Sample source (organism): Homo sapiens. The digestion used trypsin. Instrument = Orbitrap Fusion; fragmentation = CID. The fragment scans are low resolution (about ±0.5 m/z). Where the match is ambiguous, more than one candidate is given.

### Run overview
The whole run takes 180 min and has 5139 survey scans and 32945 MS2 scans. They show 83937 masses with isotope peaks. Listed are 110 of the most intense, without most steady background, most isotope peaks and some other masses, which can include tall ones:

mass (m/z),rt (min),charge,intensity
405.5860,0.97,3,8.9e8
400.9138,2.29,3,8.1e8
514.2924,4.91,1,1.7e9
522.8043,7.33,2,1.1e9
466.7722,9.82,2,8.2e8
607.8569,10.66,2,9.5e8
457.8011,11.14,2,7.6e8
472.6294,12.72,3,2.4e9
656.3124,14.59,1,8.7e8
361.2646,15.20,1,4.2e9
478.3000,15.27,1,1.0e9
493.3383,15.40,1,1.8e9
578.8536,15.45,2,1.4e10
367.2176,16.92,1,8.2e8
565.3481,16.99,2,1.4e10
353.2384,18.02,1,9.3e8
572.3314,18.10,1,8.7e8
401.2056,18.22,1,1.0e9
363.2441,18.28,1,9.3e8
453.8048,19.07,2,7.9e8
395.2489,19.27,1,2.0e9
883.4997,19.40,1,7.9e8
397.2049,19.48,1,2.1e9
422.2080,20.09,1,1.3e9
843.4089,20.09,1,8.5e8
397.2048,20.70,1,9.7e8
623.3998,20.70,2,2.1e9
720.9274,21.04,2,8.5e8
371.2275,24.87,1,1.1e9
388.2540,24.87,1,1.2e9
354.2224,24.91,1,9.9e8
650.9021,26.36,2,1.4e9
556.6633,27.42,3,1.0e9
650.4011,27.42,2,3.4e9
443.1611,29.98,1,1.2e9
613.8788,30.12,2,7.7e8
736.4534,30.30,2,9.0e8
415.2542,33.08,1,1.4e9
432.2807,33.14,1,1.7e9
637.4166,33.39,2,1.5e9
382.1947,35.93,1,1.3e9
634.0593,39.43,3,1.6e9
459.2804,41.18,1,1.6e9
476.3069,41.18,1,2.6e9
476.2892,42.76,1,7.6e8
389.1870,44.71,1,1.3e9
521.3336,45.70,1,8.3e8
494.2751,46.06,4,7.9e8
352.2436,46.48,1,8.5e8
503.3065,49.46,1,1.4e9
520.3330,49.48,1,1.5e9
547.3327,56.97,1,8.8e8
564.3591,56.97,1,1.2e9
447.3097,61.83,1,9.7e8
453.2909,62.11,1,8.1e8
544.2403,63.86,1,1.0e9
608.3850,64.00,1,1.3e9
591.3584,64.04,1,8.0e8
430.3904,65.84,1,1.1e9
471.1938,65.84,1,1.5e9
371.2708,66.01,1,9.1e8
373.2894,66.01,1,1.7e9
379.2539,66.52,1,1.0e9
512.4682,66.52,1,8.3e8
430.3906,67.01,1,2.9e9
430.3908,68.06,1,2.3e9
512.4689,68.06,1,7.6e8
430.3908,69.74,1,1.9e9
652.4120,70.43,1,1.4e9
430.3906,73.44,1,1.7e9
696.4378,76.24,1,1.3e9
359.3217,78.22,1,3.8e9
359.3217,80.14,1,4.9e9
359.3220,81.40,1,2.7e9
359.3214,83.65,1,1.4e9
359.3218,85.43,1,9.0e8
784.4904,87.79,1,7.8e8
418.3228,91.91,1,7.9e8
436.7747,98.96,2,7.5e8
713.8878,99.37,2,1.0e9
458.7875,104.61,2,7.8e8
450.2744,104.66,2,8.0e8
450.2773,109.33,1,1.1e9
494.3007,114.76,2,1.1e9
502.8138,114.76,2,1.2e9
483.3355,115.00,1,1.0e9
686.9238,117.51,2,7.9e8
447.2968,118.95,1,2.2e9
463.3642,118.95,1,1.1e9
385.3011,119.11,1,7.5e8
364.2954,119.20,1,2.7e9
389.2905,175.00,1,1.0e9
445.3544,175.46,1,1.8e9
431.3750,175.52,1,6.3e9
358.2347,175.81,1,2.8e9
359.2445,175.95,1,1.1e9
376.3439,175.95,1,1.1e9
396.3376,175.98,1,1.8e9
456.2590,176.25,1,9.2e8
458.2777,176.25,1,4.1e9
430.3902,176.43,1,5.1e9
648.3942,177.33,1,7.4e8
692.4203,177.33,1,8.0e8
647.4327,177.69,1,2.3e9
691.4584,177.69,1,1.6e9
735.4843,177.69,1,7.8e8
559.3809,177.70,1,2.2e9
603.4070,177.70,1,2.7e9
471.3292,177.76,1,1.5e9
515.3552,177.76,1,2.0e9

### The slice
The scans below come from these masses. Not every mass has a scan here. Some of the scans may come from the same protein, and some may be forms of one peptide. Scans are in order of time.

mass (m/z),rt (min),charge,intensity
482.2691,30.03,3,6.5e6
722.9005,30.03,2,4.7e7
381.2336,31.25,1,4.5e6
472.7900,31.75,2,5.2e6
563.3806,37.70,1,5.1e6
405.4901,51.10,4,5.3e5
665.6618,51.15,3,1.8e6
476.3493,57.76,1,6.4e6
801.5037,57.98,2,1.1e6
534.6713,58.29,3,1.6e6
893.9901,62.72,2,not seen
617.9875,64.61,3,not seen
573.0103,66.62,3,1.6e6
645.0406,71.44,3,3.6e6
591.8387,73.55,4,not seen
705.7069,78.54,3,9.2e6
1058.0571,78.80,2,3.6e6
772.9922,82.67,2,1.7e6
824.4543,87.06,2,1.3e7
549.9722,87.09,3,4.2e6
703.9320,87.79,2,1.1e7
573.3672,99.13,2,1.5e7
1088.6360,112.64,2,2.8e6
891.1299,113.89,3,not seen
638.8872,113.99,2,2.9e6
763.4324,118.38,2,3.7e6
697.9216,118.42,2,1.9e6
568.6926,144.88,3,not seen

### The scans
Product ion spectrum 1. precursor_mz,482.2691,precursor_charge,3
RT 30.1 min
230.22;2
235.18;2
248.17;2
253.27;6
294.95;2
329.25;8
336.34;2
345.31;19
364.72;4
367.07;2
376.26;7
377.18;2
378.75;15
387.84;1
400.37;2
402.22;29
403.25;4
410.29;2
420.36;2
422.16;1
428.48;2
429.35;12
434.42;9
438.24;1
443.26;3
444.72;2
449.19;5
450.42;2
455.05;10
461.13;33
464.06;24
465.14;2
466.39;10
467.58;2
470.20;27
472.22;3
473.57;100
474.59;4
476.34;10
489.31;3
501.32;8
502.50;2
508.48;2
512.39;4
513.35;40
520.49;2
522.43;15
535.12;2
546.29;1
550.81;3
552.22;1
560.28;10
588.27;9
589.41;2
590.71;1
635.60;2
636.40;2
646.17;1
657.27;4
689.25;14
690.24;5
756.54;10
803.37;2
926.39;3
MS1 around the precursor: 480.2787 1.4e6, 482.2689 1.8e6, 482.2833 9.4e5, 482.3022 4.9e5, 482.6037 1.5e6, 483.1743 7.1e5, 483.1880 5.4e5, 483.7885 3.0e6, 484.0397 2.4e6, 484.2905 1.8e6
Fragment assignments: 402.22 = y(3), 501.32 = y(4), 588.27 = y(5), 689.25 = y(6), 443.26 = y(8)^2, 560.28 = b(4), 657.27 = b(5), 756.54 = b(6), 378.75 = b(6)^2, 429.35 = b(7)^2, 522.43 = b(9)^2, 550.81 = b(10)^2, 434.42 = y(8)-18^2, 464.06 = b(8)-18^2, 513.35 = b(9)-18^2, 345.31 = y(2) or y(6)^2, 476.34 = precursor-18^3, 403.25 = y(3) M+1, 502.50 = y(4) M+1, 589.41 = y(5) M+1, 690.24 = y(6) M+1
Suggested sequence: (+229.16)-SGADPVTSVGK(+42.01)R
ID confidence: almost certain, 99%
Source protein: Transcription factor IIIB 90 kDa subunit (BRF1, Q92994)

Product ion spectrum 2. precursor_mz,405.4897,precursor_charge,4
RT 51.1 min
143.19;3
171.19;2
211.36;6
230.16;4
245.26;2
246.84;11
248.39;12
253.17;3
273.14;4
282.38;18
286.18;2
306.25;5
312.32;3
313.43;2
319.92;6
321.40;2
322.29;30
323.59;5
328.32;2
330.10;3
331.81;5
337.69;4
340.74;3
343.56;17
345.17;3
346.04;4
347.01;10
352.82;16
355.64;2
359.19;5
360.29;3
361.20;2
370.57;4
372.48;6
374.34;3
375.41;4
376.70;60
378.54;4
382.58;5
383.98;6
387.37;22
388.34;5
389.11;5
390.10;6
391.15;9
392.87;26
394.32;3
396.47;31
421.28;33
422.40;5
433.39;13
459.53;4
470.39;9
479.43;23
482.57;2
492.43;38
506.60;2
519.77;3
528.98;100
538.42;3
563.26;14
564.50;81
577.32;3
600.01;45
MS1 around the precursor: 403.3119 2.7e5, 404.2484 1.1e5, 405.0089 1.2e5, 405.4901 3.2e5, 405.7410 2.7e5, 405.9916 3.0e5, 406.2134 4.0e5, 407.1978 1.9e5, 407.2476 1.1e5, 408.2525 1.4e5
Fragment assignments: 322.29 = y(2), 421.28 = y(3), 492.43 = y(4), 246.84 = y(4)^2, 563.26 = y(5), 282.38 = y(5)^2, 479.43 = b(6)^2, 528.98 = b(7)^2, 564.50 = b(8)^2, 376.70 = b(8)^3, 600.01 = b(9)^2, 433.39 = b(10)^3, 470.39 = b(6)-18^2, 396.47 = a(2), 422.40 = y(3) M+1
Suggested sequence: (+229.16)-HGRYLTVAAVFR
ID confidence: almost certain, 99%
Source protein: Tubulin beta-4B chain (TUBB4B, P68371) (or a close relative)

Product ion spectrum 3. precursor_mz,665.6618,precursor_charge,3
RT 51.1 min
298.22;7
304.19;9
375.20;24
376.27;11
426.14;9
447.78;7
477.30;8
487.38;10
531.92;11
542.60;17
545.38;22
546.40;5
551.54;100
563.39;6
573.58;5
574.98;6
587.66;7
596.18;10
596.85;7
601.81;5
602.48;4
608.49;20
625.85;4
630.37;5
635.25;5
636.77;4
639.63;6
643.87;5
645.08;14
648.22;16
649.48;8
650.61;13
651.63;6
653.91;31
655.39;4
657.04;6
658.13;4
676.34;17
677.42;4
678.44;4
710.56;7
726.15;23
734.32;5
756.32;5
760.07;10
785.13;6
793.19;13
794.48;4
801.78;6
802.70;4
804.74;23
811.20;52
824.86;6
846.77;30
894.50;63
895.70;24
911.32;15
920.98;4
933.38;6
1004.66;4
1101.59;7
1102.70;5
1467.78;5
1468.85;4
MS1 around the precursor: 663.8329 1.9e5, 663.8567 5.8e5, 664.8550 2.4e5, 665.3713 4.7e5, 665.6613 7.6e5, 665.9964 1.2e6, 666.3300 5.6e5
Fragment assignments: 304.19 = y(2), 375.20 = y(3), 545.38 = y(4), 676.34 = y(5), 933.38 = y(7), 1101.59 = y(9), 551.54 = y(9)^2, 601.81 = y(10)^2, 563.39 = b(3), 678.44 = b(4), 894.50 = b(6), 531.92 = b(8)^2, 596.18 = b(9)^2, 726.15 = b(11)^2, 811.20 = b(12)^2, 846.77 = b(13)^2, 911.32 = b(14)^2, 487.38 = b(7)-18^2, 546.40 = y(4) M+1, 677.42 = y(5) M+1, 895.70 = b(6) M+1, 1102.70 = y(9) M+1
Suggested sequence: (+229.16)-AYVDDTPAEQMK(+42.01)AER
ID confidence: almost certain, 99%
Source protein: Bifunctional glutamate/proline--tRNA ligase (EPRS1, P07814)

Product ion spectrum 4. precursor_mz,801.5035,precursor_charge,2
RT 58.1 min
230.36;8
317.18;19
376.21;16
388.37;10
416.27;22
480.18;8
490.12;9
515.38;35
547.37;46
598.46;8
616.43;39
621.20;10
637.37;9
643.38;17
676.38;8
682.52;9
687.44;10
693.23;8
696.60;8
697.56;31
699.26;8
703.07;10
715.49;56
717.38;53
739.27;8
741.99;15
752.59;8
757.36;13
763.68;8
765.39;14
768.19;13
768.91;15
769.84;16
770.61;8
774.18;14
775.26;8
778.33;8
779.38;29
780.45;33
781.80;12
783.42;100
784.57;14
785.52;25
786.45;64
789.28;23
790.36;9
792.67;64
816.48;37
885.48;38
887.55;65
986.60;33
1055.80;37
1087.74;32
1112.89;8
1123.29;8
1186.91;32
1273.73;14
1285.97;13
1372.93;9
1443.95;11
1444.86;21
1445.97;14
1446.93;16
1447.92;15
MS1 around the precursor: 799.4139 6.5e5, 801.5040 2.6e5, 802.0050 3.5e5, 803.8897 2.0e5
Fragment assignments: 376.21 = y(1), 547.37 = y(3), 717.38 = y(4), 816.48 = y(5), 887.55 = y(6), 986.60 = y(7), 1087.74 = y(8), 1186.91 = y(9), 643.38 = y(10)^2, 317.18 = b(1), 416.27 = b(2), 515.38 = b(3), 616.43 = b(4), 715.49 = b(5), 786.45 = b(6), 885.48 = b(7), 1055.80 = b(8), 1112.89 = b(9), 598.46 = b(4)-18, 388.37 = a(2), 687.44 = a(5), 792.67 = precursor-18^2
Suggested sequence: (+229.16)-SVVTVAVK(+42.01)GNK(+229.16)
ID confidence: almost certain, 99%
Source protein: Zinc finger protein 638 (ZNF638, Q14966)

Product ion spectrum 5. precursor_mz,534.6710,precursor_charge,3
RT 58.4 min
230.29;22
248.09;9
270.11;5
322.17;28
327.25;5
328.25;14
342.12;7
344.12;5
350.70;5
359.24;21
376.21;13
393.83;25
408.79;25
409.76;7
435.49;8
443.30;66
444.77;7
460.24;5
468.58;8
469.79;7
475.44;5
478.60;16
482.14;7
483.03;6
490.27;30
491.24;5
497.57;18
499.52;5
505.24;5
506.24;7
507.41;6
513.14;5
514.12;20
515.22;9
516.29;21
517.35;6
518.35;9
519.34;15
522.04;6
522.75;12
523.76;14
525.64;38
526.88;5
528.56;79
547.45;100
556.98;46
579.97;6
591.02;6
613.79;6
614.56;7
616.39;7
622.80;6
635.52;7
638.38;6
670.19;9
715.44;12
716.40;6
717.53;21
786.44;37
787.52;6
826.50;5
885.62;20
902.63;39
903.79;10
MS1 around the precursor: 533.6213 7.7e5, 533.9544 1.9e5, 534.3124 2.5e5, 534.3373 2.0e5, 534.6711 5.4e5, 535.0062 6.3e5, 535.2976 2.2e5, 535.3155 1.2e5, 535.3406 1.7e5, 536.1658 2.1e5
The same neutral mass as scan 4, in a different charge state and at about the same time. Shared peaks include that scan's b(4), b(5), b(6), b(7), y(1), y(3) and y(4).
Fragment assignments: 376.21 = y(1), 490.27 = y(2), 547.45 = y(3), 717.53 = y(4), 408.79 = y(5)^2, 616.39 = b(4), 715.44 = b(5), 786.44 = b(6), 393.83 = b(6)^2, 885.62 = b(7), 443.30 = b(7)^2, 528.56 = b(8)^2, 556.98 = b(9)^2, 519.34 = b(8)-18^2, 359.24 = y(1)-17 or y(4)^2, 491.24 = y(2) M+1, 716.40 = b(5) M+1, 787.52 = b(6) M+1
Suggested sequence: (+229.16)-SVVTVAVK(+42.01)GNK(+229.16)
ID confidence: almost certain, 99%
Source protein: Zinc finger protein 638 (ZNF638, Q14966)

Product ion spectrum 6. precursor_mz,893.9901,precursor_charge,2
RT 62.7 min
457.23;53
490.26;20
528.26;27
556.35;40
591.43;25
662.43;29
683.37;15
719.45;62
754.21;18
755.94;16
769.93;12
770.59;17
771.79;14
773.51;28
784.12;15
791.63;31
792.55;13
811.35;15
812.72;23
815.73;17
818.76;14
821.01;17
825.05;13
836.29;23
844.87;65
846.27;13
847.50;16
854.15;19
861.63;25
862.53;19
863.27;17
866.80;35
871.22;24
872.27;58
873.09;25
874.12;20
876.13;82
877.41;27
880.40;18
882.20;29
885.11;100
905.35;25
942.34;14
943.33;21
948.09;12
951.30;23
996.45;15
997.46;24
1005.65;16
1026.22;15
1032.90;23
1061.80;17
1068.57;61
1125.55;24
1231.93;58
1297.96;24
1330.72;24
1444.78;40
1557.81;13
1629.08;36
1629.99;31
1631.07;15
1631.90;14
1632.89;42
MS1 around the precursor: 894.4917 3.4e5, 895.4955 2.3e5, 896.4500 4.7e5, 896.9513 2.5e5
Fragment assignments: 490.26 = y(3), 591.43 = y(4), 662.43 = y(5), 791.63 = y(6), 1068.57 = y(8), 1330.72 = y(10), 1444.78 = y(11), 457.23 = b(2), 556.35 = b(3), 719.45 = b(4), 996.45 = b(6), 1125.55 = b(7), 773.51 = y(6)-18, 885.11 = precursor-18^2, 792.55 = y(6) M+1
Suggested sequence: (+229.16)-INVYYNEATGGK(+229.16)
ID confidence: almost certain, 99%
Source protein: Tubulin beta-4B chain (TUBB4B, P68371)

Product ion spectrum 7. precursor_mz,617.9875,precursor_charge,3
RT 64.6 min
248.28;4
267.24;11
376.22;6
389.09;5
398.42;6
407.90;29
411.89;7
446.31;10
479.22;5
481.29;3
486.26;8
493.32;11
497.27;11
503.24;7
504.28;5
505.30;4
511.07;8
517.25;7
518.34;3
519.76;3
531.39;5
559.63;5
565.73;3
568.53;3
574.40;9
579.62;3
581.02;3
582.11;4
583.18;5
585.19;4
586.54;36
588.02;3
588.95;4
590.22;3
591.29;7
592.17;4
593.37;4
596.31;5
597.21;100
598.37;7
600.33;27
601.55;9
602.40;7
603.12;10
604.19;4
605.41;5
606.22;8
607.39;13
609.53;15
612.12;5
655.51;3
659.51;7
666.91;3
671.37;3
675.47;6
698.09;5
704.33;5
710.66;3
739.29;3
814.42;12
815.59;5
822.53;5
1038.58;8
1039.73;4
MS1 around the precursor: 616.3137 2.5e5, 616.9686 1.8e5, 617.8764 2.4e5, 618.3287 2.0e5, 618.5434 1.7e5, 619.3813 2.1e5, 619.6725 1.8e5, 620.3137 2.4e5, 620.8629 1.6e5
Fragment assignments: 446.31 = y(3), 517.25 = y(4), 814.42 = y(7), 407.90 = y(7)^2, 675.47 = b(4), 822.53 = b(5), 1038.58 = b(7), 511.07 = b(7)-18^2, 815.59 = y(7) M+1, 1039.73 = b(7) M+1
Suggested sequence: (+229.16)-C(+57.02)GVEFSEPSLATK(+42.01)R
ID confidence: highly likely, 90%
Source protein: Mitotic deacetylase-associated SANT domain protein (MIDEAS, Q6PJG2)

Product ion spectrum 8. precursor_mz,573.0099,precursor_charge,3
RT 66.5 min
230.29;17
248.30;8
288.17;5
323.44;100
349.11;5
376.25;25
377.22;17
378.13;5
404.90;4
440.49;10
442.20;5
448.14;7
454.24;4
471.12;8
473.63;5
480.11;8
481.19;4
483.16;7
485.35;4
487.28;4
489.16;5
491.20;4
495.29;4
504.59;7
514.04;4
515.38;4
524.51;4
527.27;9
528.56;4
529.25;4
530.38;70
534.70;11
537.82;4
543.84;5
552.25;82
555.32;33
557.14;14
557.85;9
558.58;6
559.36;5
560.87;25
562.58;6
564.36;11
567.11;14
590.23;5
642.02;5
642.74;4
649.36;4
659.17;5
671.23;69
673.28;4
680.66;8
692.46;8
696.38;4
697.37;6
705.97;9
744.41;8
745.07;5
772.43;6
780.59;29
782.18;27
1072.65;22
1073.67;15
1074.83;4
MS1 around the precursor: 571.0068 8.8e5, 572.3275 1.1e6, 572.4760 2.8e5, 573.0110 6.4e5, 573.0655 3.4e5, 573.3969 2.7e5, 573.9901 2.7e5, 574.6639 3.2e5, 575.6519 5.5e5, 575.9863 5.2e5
Fragment assignments: nothing assigned
Suggested sequence: none found

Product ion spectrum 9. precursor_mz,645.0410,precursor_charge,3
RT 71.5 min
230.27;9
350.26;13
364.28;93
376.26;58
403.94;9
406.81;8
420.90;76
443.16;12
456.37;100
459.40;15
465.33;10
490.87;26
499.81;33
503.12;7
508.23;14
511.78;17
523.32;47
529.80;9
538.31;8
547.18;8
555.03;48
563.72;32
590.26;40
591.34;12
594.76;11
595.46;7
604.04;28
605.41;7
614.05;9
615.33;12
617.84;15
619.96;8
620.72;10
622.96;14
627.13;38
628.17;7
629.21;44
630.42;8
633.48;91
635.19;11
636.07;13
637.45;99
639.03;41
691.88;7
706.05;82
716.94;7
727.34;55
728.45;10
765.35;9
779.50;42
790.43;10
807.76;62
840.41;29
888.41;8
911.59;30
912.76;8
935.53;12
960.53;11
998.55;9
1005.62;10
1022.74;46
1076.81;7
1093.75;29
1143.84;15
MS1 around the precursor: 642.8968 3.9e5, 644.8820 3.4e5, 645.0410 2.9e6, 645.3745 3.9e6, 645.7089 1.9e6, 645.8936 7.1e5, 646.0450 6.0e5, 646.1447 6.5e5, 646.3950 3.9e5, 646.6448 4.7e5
Fragment assignments: 376.26 = y(1), 523.32 = y(2), 637.45 = y(3), 807.76 = y(4), 935.53 = y(5), 1022.74 = y(6), 511.78 = y(6)^2, 1093.75 = y(7), 547.18 = y(7)^2, 604.04 = y(8)^2, 443.16 = b(2), 590.26 = b(3), 727.34 = b(4), 364.28 = b(4)^2, 840.41 = b(5), 420.90 = b(5)^2, 911.59 = b(6), 456.37 = b(6)^2, 998.55 = b(7), 499.81 = b(7)^2, 563.72 = b(8)^2, 706.05 = b(10)^2, 779.50 = b(11)^2, 790.43 = y(4)-17, 1005.62 = y(6)-17, 538.31 = y(7)-18^2, 490.87 = b(7)-18^2, 555.03 = b(8)-18^2, 639.03 = precursor-18^3, 591.34 = b(3) M+1, 728.45 = b(4) M+1, 912.76 = b(6) M+1
Suggested sequence: (+229.16)-NVFHIASQK(+42.01)NFK(+229.16)
ID confidence: almost certain, 99%
Source protein: Ribosomal biogenesis factor (RBIS, Q8N0T1)

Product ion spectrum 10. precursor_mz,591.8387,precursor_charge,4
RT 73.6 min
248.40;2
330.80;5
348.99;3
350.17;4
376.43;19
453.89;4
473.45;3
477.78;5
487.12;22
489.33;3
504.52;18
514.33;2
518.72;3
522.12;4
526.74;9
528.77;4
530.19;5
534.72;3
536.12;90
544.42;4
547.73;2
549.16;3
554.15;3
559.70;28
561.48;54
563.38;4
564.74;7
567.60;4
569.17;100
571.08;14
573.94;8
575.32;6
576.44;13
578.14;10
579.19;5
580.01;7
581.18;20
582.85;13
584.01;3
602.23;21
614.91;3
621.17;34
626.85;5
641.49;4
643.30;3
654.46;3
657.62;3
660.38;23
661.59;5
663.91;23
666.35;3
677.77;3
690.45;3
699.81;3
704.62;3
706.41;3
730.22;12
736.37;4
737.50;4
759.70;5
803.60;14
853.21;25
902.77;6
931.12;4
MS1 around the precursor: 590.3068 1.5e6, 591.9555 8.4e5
Fragment assignments: 376.43 = y(1), 504.52 = y(2), 561.48 = y(3), 660.38 = y(4), 759.70 = y(5), 803.60 = b(11)^2, 853.21 = b(12)^2, 569.17 = b(12)^3, 902.77 = b(13)^2, 602.23 = b(13)^3, 621.17 = b(14)^3, 663.91 = b(15)^3, 730.22 = y(10)^2 or b(10)^2
Suggested sequence: (+229.16)-RAQLAHYNFQFVVGQK(+229.16)
ID confidence: almost certain, 99%
Source protein: Threonine--tRNA ligase, mitochondrial (TARS2, Q9BW92)

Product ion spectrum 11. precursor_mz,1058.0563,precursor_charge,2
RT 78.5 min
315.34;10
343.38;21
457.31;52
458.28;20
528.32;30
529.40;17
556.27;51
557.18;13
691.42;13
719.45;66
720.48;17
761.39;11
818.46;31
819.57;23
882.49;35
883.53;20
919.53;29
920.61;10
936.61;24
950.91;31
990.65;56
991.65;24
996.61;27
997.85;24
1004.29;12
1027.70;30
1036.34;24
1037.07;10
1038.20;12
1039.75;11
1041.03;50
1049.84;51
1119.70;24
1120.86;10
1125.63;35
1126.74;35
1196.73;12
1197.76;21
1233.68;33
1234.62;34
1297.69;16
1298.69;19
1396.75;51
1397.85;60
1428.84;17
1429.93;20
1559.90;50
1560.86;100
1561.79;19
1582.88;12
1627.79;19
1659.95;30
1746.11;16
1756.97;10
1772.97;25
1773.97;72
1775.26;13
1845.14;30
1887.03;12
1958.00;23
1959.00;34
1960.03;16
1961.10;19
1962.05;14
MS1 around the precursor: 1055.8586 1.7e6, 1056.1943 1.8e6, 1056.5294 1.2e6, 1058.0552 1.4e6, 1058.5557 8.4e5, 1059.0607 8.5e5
Compared with scan 6, the neutral mass is about 328.13 Da heavier. The peaks in common include that scan's b(2), b(3), b(4), b(6) and b(7). Shifted by that mass: that scan's y(3) to 818.46 (y(7) here), y(4) to 919.53 (y(8) here), y(5) to 990.65 (y(9) here), y(6) to 1119.70 (y(10) here), y(8) to 1396.75 (y(12) here).
Fragment assignments: 761.39 = y(6), 818.46 = y(7), 919.53 = y(8), 990.65 = y(9), 1119.70 = y(10), 1233.68 = y(11), 1396.75 = y(12), 1559.90 = y(13), 1772.97 = y(15), 343.38 = b(1), 457.31 = b(2), 556.27 = b(3), 719.45 = b(4), 882.49 = b(5), 996.61 = b(6), 1125.63 = b(7), 1196.73 = b(8), 1297.69 = b(9), 315.34 = a(1), 528.32 = a(3), 691.42 = a(4), 458.28 = b(2) M+1, 557.18 = b(3) M+1, 720.48 = b(4) M+1, 883.53 = b(5) M+1, 920.61 = y(8) M+1, 991.65 = y(9) M+1, 1120.86 = y(10) M+1
Suggested sequence: (+229.16)-INVYYNEATGGK(+42.01)YVPR
ID confidence: almost certain, 99%
Source protein: Tubulin beta-4B chain (TUBB4B, P68371)

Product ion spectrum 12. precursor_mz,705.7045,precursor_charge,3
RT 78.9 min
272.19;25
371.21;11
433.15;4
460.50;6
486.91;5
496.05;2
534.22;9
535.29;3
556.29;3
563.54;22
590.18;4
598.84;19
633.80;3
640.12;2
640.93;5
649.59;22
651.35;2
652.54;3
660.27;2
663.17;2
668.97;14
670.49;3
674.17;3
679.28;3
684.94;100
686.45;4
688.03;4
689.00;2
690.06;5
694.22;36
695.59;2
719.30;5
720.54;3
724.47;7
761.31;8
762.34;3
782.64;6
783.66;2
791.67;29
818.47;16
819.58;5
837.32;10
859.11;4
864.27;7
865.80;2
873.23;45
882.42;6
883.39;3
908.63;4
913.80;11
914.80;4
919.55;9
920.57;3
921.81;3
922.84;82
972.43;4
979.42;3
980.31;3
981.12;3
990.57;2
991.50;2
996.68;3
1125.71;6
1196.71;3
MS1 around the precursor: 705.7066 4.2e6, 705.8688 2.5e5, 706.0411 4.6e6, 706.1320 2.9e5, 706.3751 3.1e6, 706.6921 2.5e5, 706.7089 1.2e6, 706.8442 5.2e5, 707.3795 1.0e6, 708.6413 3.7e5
The same neutral mass as scan 11, at another charge and at about the same time. The peaks in common include scan 11's b(5), b(6), b(7), b(8), y(6), y(7), y(8) and y(9).
Fragment assignments: 272.19 = y(2), 371.21 = y(3), 534.22 = y(4), 761.31 = y(6), 818.47 = y(7), 919.55 = y(8), 990.57 = y(9), 556.29 = b(3), 719.30 = b(4), 882.42 = b(5), 996.68 = b(6), 1125.71 = b(7), 563.54 = b(7)^2, 1196.71 = b(8), 598.84 = b(8)^2, 649.59 = b(9)^2, 791.67 = b(12)^2, 873.23 = b(13)^2, 922.84 = b(14)^2, 668.97 = b(10)-18^2, 913.80 = b(14)-18^2 or b(14)-17^2, 535.29 = y(4) M+1, 762.34 = y(6) M+1, 819.58 = y(7) M+1, 883.39 = b(5) M+1, 920.57 = y(8) M+1
Suggested sequence: (+229.16)-INVYYNEATGGK(+42.01)YVPR
ID confidence: almost certain, 99%
Source protein: Tubulin beta-4B chain (TUBB4B, P68371)

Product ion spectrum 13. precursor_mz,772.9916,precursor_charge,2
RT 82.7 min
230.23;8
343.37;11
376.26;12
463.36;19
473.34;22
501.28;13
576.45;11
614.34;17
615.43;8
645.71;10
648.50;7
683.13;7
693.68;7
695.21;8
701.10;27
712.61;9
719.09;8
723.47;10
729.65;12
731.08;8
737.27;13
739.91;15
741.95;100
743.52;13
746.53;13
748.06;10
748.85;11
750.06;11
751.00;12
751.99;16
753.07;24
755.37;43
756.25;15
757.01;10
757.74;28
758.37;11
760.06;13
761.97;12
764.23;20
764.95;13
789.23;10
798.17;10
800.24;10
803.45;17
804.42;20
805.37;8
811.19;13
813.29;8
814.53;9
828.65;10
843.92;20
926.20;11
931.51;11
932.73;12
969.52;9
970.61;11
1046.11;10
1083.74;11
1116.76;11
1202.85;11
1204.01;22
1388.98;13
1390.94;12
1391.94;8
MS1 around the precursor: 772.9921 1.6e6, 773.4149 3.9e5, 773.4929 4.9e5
Fragment assignments: 376.26 = y(1), 463.36 = y(2), 576.45 = y(3), 746.53 = y(4), 803.45 = y(5), 931.51 = y(6), 501.28 = b(3), 614.34 = b(4), 969.52 = b(7), 473.34 = a(3), 764.23 = precursor-18^2, 615.43 = b(4) M+1
Suggested sequence: (+229.16)-ISALQGK(+42.01)LSK(+229.16)
ID confidence: almost certain, 99%
Source protein: Zinc finger protein 638 (ZNF638, Q14966)

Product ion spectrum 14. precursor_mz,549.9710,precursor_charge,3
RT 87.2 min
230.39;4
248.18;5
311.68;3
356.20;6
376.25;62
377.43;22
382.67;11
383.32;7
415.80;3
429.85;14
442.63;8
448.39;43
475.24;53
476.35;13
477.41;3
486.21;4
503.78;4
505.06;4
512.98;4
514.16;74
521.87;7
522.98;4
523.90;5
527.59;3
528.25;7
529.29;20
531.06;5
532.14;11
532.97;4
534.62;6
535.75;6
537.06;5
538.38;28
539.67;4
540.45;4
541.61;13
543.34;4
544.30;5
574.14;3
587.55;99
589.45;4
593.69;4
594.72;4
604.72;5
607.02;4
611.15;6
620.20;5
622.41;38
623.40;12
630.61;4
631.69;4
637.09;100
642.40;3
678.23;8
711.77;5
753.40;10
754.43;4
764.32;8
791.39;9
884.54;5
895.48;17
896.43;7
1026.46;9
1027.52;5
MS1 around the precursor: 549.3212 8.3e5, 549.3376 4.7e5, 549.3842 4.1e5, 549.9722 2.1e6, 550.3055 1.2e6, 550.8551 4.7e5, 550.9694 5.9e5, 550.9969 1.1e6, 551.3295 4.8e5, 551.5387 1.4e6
Fragment assignments: 376.25 = y(1), 475.24 = y(2), 622.41 = y(3), 311.68 = y(3)^2, 753.40 = y(4), 884.54 = y(5), 764.32 = b(4), 382.67 = b(4)^2, 895.48 = b(5), 448.39 = b(5)^2, 1026.46 = b(6), 514.16 = b(6)^2, 587.55 = b(7)^2, 637.09 = b(8)^2, 476.35 = y(2) M+1, 623.40 = y(3) M+1, 754.43 = y(4) M+1, 896.43 = b(5) M+1, 1027.52 = b(6) M+1
Suggested sequence: (+229.16)-SNYK(+42.01)MMFVK(+229.16)
ID confidence: almost certain, 99%
Source protein: Small acidic protein (SMAP, O00193)

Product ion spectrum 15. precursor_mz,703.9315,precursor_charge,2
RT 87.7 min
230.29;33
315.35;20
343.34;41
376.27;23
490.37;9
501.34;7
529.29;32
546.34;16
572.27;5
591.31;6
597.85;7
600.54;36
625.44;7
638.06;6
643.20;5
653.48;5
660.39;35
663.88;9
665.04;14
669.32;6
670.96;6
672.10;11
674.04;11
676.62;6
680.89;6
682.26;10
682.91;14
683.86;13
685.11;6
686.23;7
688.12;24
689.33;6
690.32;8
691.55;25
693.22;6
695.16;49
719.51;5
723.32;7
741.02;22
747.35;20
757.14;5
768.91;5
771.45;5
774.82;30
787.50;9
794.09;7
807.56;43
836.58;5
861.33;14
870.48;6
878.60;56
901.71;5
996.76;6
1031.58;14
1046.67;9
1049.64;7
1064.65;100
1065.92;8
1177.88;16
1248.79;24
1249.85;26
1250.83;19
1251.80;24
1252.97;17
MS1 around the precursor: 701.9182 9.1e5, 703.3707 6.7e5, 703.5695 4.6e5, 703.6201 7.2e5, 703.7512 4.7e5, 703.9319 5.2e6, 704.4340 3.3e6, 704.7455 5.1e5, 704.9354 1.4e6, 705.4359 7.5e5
Fragment assignments: 376.27 = y(1), 546.34 = y(2), 660.39 = y(3), 807.56 = y(4), 878.60 = y(5), 1064.65 = y(6), 343.34 = b(1), 529.29 = b(2), 600.54 = b(3), 747.35 = b(4), 1031.58 = b(6), 315.35 = a(1), 501.34 = a(2), 572.27 = a(3), 719.51 = a(4), 695.16 = precursor-18^2
Suggested sequence: (+229.16)-IWAFNK(+42.01)K(+229.16)
ID confidence: almost certain, 99%
Source protein: Bifunctional glutamate/proline--tRNA ligase (EPRS1, P07814)

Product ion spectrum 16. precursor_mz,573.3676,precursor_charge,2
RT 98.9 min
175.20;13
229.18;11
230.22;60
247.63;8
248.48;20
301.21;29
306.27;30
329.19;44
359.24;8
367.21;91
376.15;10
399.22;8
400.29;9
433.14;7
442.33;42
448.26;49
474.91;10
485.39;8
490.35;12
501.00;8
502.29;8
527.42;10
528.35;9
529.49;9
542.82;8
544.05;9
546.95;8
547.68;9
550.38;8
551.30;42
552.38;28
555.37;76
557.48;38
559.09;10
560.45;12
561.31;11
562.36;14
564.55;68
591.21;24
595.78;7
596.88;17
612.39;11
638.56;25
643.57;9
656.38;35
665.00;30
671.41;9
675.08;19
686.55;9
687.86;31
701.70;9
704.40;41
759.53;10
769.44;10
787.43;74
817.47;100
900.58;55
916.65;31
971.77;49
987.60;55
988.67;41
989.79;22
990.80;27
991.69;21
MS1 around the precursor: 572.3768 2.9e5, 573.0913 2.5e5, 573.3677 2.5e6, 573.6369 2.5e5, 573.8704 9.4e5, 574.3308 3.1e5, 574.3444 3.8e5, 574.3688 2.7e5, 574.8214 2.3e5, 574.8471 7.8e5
Fragment assignments: 175.20 = y(1), 359.24 = y(3), 490.35 = y(4), 591.21 = y(5), 704.40 = y(6), 817.47 = y(7), 329.19 = b(1), 442.33 = b(2), 555.37 = b(3), 656.38 = b(4), 787.43 = b(5), 900.58 = b(6), 769.44 = b(5)-18, 301.21 = a(1), 527.42 = a(3), 564.55 = precursor-18^2
Suggested sequence: (+229.16)-VLLTMIAR
ID confidence: almost certain, 99%
Source protein: Vesicle-trafficking protein SEC22b (SEC22B, O75396)

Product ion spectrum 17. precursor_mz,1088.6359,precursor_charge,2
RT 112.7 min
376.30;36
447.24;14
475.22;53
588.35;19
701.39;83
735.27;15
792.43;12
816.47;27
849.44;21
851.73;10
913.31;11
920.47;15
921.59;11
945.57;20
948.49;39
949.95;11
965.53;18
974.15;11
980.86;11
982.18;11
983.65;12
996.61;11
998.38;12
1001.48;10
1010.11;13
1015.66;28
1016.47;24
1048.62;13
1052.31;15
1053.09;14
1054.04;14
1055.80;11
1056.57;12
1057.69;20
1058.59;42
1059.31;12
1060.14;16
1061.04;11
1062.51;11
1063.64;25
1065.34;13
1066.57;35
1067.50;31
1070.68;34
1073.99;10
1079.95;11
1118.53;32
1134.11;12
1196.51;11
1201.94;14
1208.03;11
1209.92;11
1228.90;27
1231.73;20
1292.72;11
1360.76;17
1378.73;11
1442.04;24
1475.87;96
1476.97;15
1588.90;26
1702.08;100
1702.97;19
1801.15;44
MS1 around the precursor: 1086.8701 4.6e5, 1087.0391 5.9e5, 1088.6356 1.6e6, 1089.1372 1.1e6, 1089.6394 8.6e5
Fragment assignments: 376.30 = y(1), 588.35 = y(3), 701.39 = y(4), 816.47 = y(5), 945.57 = y(6), 1058.59 = y(7), 1228.90 = y(8), 1442.04 = y(11), 1702.08 = y(13), 735.27 = b(5), 792.43 = b(6), 849.44 = b(7), 948.49 = b(8), 1118.53 = b(9), 1231.73 = b(10), 1360.76 = b(11), 1475.87 = b(12), 1588.90 = b(13), 1801.15 = b(15), 447.24 = a(3), 475.22 = b(3) or y(2), 851.73 = y(13)^2 or b(14)^2, 1079.95 = precursor-18^2, 1476.97 = b(12) M+1, 1702.97 = y(13) M+1
Suggested sequence: (+229.16)-GSTPYGGVK(+42.01)LEDLIVK(+229.16)
ID confidence: almost certain, 99%
Source protein: Acetyl-CoA acetyltransferase, mitochondrial (ACAT1, P24752)

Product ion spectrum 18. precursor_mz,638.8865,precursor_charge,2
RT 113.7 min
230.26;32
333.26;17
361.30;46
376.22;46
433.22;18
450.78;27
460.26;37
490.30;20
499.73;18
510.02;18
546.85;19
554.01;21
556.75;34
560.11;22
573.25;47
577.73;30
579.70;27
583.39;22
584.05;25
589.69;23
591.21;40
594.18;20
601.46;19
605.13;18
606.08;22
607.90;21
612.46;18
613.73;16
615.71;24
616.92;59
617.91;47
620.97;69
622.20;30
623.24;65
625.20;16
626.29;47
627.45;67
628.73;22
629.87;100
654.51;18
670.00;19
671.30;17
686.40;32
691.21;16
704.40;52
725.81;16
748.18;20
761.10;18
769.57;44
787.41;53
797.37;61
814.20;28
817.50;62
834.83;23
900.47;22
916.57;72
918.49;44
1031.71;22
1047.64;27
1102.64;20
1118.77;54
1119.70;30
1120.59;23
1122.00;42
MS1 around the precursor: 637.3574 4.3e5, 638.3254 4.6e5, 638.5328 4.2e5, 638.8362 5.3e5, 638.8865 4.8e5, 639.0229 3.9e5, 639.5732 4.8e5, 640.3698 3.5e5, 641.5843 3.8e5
Compared with scan 16, this peptide measures about 131.04 Da heavier. Recurring here: scan 16's y(4), y(5), y(6) and y(7). Shifted by that mass: scan 16's b(1) to 460.26 (b(2) here), b(2) to 573.25 (b(3) here), b(3) to 686.40 (b(4) here), b(4) to 787.41 (b(5) here), b(5) to 918.49 (b(6) here).
Fragment assignments: 490.30 = y(4), 591.21 = y(5), 704.40 = y(6), 817.50 = y(7), 916.57 = y(8), 361.30 = b(1), 460.26 = b(2), 573.25 = b(3), 686.40 = b(4), 787.41 = b(5), 918.49 = b(6), 1031.71 = b(7), 1102.64 = b(8), 900.47 = b(6)-18, 333.26 = a(1), 629.87 = precursor-18^2
Suggested sequence: (+229.16)-MVLLTMIAR
ID confidence: almost certain, 99%
Source protein: Vesicle-trafficking protein SEC22b (SEC22B, O75396)

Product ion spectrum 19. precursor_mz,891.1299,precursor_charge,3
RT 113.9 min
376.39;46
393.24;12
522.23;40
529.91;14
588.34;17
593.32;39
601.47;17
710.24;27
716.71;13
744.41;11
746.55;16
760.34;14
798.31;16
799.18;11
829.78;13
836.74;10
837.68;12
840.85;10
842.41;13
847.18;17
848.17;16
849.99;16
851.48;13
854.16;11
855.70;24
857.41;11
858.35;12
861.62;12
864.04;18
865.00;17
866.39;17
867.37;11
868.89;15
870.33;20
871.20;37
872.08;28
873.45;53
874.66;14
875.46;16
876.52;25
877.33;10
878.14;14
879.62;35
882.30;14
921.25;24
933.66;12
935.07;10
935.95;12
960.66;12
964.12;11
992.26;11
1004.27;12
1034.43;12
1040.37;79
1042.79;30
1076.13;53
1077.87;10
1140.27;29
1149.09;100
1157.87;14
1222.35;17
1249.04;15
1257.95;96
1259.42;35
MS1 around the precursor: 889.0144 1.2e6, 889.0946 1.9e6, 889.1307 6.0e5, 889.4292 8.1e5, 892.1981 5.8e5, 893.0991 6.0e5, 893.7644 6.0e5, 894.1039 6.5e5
Fragment assignments: 376.39 = y(1), 588.34 = y(3), 744.41 = y(4), 798.31 = y(11)^2, 1040.37 = y(15)^2, 393.24 = b(1), 522.23 = b(2), 593.32 = b(3), 876.52 = b(5), 871.20 = b(12)^2, 1042.79 = b(15)^2, 858.35 = b(5)-18, 877.33 = b(5) M+1
Suggested sequence: (+229.16)-YEAPWTVYAMNWSVRPDK(+229.16)
ID confidence: almost certain, 99%
Source protein: DDB1- and CUL4-associated factor 7 (DCAF7, P61962)

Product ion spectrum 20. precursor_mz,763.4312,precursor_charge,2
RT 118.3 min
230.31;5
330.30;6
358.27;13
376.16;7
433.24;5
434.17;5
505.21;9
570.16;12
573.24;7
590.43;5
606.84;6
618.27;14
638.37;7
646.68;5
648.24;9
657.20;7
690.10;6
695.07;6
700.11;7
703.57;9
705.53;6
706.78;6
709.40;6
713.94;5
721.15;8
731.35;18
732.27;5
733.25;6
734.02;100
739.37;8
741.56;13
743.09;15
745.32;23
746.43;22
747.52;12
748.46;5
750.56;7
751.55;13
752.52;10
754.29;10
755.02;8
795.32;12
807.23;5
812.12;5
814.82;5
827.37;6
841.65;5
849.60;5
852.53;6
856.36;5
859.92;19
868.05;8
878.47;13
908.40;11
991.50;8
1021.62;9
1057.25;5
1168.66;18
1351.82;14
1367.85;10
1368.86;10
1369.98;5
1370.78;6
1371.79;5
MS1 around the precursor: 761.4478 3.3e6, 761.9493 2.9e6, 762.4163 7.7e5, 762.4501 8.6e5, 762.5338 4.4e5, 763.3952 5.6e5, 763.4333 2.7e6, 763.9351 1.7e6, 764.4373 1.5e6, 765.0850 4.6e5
Fragment assignments: 434.17 = y(4), 648.24 = y(6), 795.32 = y(7), 908.40 = y(8), 1021.62 = y(9), 1168.66 = y(10), 358.27 = b(1), 505.21 = b(2), 618.27 = b(3), 731.35 = b(4), 878.47 = b(5), 991.50 = b(6), 1351.82 = b(10), 330.30 = a(1), 590.43 = a(3), 754.29 = precursor-18^2, 732.27 = b(4) M+1
Suggested sequence: (+229.16)-QFLLFLTGSDR
ID confidence: almost certain, 99%
Source protein: Probable E3 ubiquitin-protein ligase HERC4 (HERC4, Q5GLZ8)

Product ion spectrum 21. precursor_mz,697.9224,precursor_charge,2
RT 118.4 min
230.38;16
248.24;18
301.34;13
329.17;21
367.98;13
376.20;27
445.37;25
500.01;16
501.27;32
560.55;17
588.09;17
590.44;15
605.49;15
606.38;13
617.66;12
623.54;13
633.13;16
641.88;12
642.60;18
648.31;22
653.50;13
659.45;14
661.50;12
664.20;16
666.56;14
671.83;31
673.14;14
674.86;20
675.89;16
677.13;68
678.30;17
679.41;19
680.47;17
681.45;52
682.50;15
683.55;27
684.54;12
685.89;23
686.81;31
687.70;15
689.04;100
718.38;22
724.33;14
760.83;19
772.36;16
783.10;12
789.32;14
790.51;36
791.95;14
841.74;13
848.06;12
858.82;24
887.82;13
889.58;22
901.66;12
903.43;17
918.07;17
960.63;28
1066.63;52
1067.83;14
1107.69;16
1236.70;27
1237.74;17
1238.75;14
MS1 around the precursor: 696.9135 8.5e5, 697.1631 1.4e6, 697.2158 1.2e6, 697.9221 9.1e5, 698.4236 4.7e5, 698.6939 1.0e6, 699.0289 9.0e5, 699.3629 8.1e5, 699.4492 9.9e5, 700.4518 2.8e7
Fragment assignments: 605.49 = y(5), 718.38 = y(6), 903.43 = y(8), 1066.63 = y(9), 329.17 = b(1), 606.38 = b(3), 790.51 = b(5), 889.58 = b(6), 960.63 = b(7), 1107.69 = b(8), 659.45 = b(4)-18, 301.34 = a(1), 689.04 = precursor-18^2, 1067.83 = y(9) M+1
Suggested sequence: (+229.16)-VYNALVAFIR
ID confidence: almost certain, 99%
Source protein: Threonine--tRNA ligase, mitochondrial (TARS2, Q9BW92)

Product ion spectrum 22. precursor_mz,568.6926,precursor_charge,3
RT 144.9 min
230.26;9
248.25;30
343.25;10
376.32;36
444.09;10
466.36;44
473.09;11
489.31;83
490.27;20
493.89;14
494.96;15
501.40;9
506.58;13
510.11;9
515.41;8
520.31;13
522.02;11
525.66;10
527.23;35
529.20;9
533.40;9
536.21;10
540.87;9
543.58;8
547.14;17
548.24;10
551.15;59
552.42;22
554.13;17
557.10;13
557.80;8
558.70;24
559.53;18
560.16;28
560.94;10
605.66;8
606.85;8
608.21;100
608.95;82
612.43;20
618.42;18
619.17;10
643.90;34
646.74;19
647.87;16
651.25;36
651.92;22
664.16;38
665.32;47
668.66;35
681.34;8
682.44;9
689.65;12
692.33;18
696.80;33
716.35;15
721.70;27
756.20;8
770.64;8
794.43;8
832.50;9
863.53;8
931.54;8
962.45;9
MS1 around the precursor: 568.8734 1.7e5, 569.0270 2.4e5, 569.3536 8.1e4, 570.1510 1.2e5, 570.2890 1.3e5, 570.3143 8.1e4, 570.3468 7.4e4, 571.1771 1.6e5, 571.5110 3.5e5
Fragment assignments: 376.32 = y(1), 489.31 = y(2), 716.35 = y(4), 522.02 = y(8)^2, 832.50 = b(5), 931.54 = b(6), 466.36 = b(6)^2, 494.96 = b(7)^2, 608.21 = b(9)^2, 665.32 = b(10)^2, 490.27 = y(2) M+1
Suggested sequence: (+229.16)-WFVLGVGQVIK(+229.16)
ID confidence: highly likely, 90%
Source protein: Peptidyl-prolyl cis-trans isomerase FKBP7 (FKBP7, Q9Y680)

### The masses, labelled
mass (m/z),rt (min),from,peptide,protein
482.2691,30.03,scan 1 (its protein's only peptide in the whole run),(+229.16)-SGADPVTSVGK(+42.01)R,BRF1 (rests on one peptide)
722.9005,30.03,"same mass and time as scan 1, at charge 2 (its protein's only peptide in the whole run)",(+229.16)-SGADPVTSVGK(+42.01)R,BRF1 (rests on one peptide)
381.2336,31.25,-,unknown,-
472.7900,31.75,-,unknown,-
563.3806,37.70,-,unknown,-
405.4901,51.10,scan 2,(+229.16)-HGRYLTVAAVFR,TUBB4B (or a close relative)
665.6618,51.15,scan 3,(+229.16)-AYVDDTPAEQMK(+42.01)AER,EPRS1
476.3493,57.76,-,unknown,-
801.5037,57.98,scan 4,(+229.16)-SVVTVAVK(+42.01)GNK(+229.16),ZNF638
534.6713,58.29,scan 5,(+229.16)-SVVTVAVK(+42.01)GNK(+229.16),ZNF638
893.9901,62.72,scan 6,(+229.16)-INVYYNEATGGK(+229.16),TUBB4B
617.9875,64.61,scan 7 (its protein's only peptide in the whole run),(+229.16)-C(+57.02)GVEFSEPSLATK(+42.01)R,MIDEAS (rests on one peptide)
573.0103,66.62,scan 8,unknown,-
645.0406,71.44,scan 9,(+229.16)-NVFHIASQK(+42.01)NFK(+229.16),RBIS
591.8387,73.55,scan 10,(+229.16)-RAQLAHYNFQFVVGQK(+229.16),TARS2
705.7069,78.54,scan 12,(+229.16)-INVYYNEATGGK(+42.01)YVPR,TUBB4B
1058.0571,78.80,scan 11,(+229.16)-INVYYNEATGGK(+42.01)YVPR,TUBB4B
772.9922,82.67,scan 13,(+229.16)-ISALQGK(+42.01)LSK(+229.16),ZNF638
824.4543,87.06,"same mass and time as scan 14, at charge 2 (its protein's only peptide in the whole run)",(+229.16)-SNYK(+42.01)MMFVK(+229.16),SMAP (rests on one peptide)
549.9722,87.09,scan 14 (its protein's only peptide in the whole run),(+229.16)-SNYK(+42.01)MMFVK(+229.16),SMAP (rests on one peptide)
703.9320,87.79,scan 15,(+229.16)-IWAFNK(+42.01)K(+229.16),EPRS1
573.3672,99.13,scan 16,(+229.16)-VLLTMIAR,SEC22B
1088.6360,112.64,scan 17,(+229.16)-GSTPYGGVK(+42.01)LEDLIVK(+229.16),ACAT1
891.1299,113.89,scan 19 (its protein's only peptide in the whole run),(+229.16)-YEAPWTVYAMNWSVRPDK(+229.16),DCAF7 (rests on one peptide)
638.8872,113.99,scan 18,(+229.16)-MVLLTMIAR,SEC22B
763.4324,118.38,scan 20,(+229.16)-QFLLFLTGSDR,HERC4
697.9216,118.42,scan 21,(+229.16)-VYNALVAFIR,TARS2
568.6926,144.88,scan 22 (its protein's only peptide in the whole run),(+229.16)-WFVLGVGQVIK(+229.16),FKBP7 (rests on one peptide)

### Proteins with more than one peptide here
- Scans 2, 6, 11 and 12: 3 peptides of Tubulin beta-4B chain (TUBB4B, P68371). These scans cover residues 47-62 and 307-318 of its 445 residues. 1 of the peptides could also come from a close relative.
- Scans 3 and 15: 2 peptides of Bifunctional glutamate/proline--tRNA ligase (EPRS1, P07814). These scans cover residues 289-303 and 492-498 of its 1512 residues.
- Scans 4, 5 and 13: 2 peptides of Zinc finger protein 638 (ZNF638, Q14966). These scans cover residues 818-828 and 1471-1480 of its 1978 residues.
- Scans 10 and 21: 2 peptides of Threonine--tRNA ligase, mitochondrial (TARS2, Q9BW92). These scans cover residues 331-340 and 659-674 of its 718 residues.
- Scans 16 and 18: 2 peptides of Vesicle-trafficking protein SEC22b (SEC22B, O75396). These scans cover residues 1-9 of its 215 residues.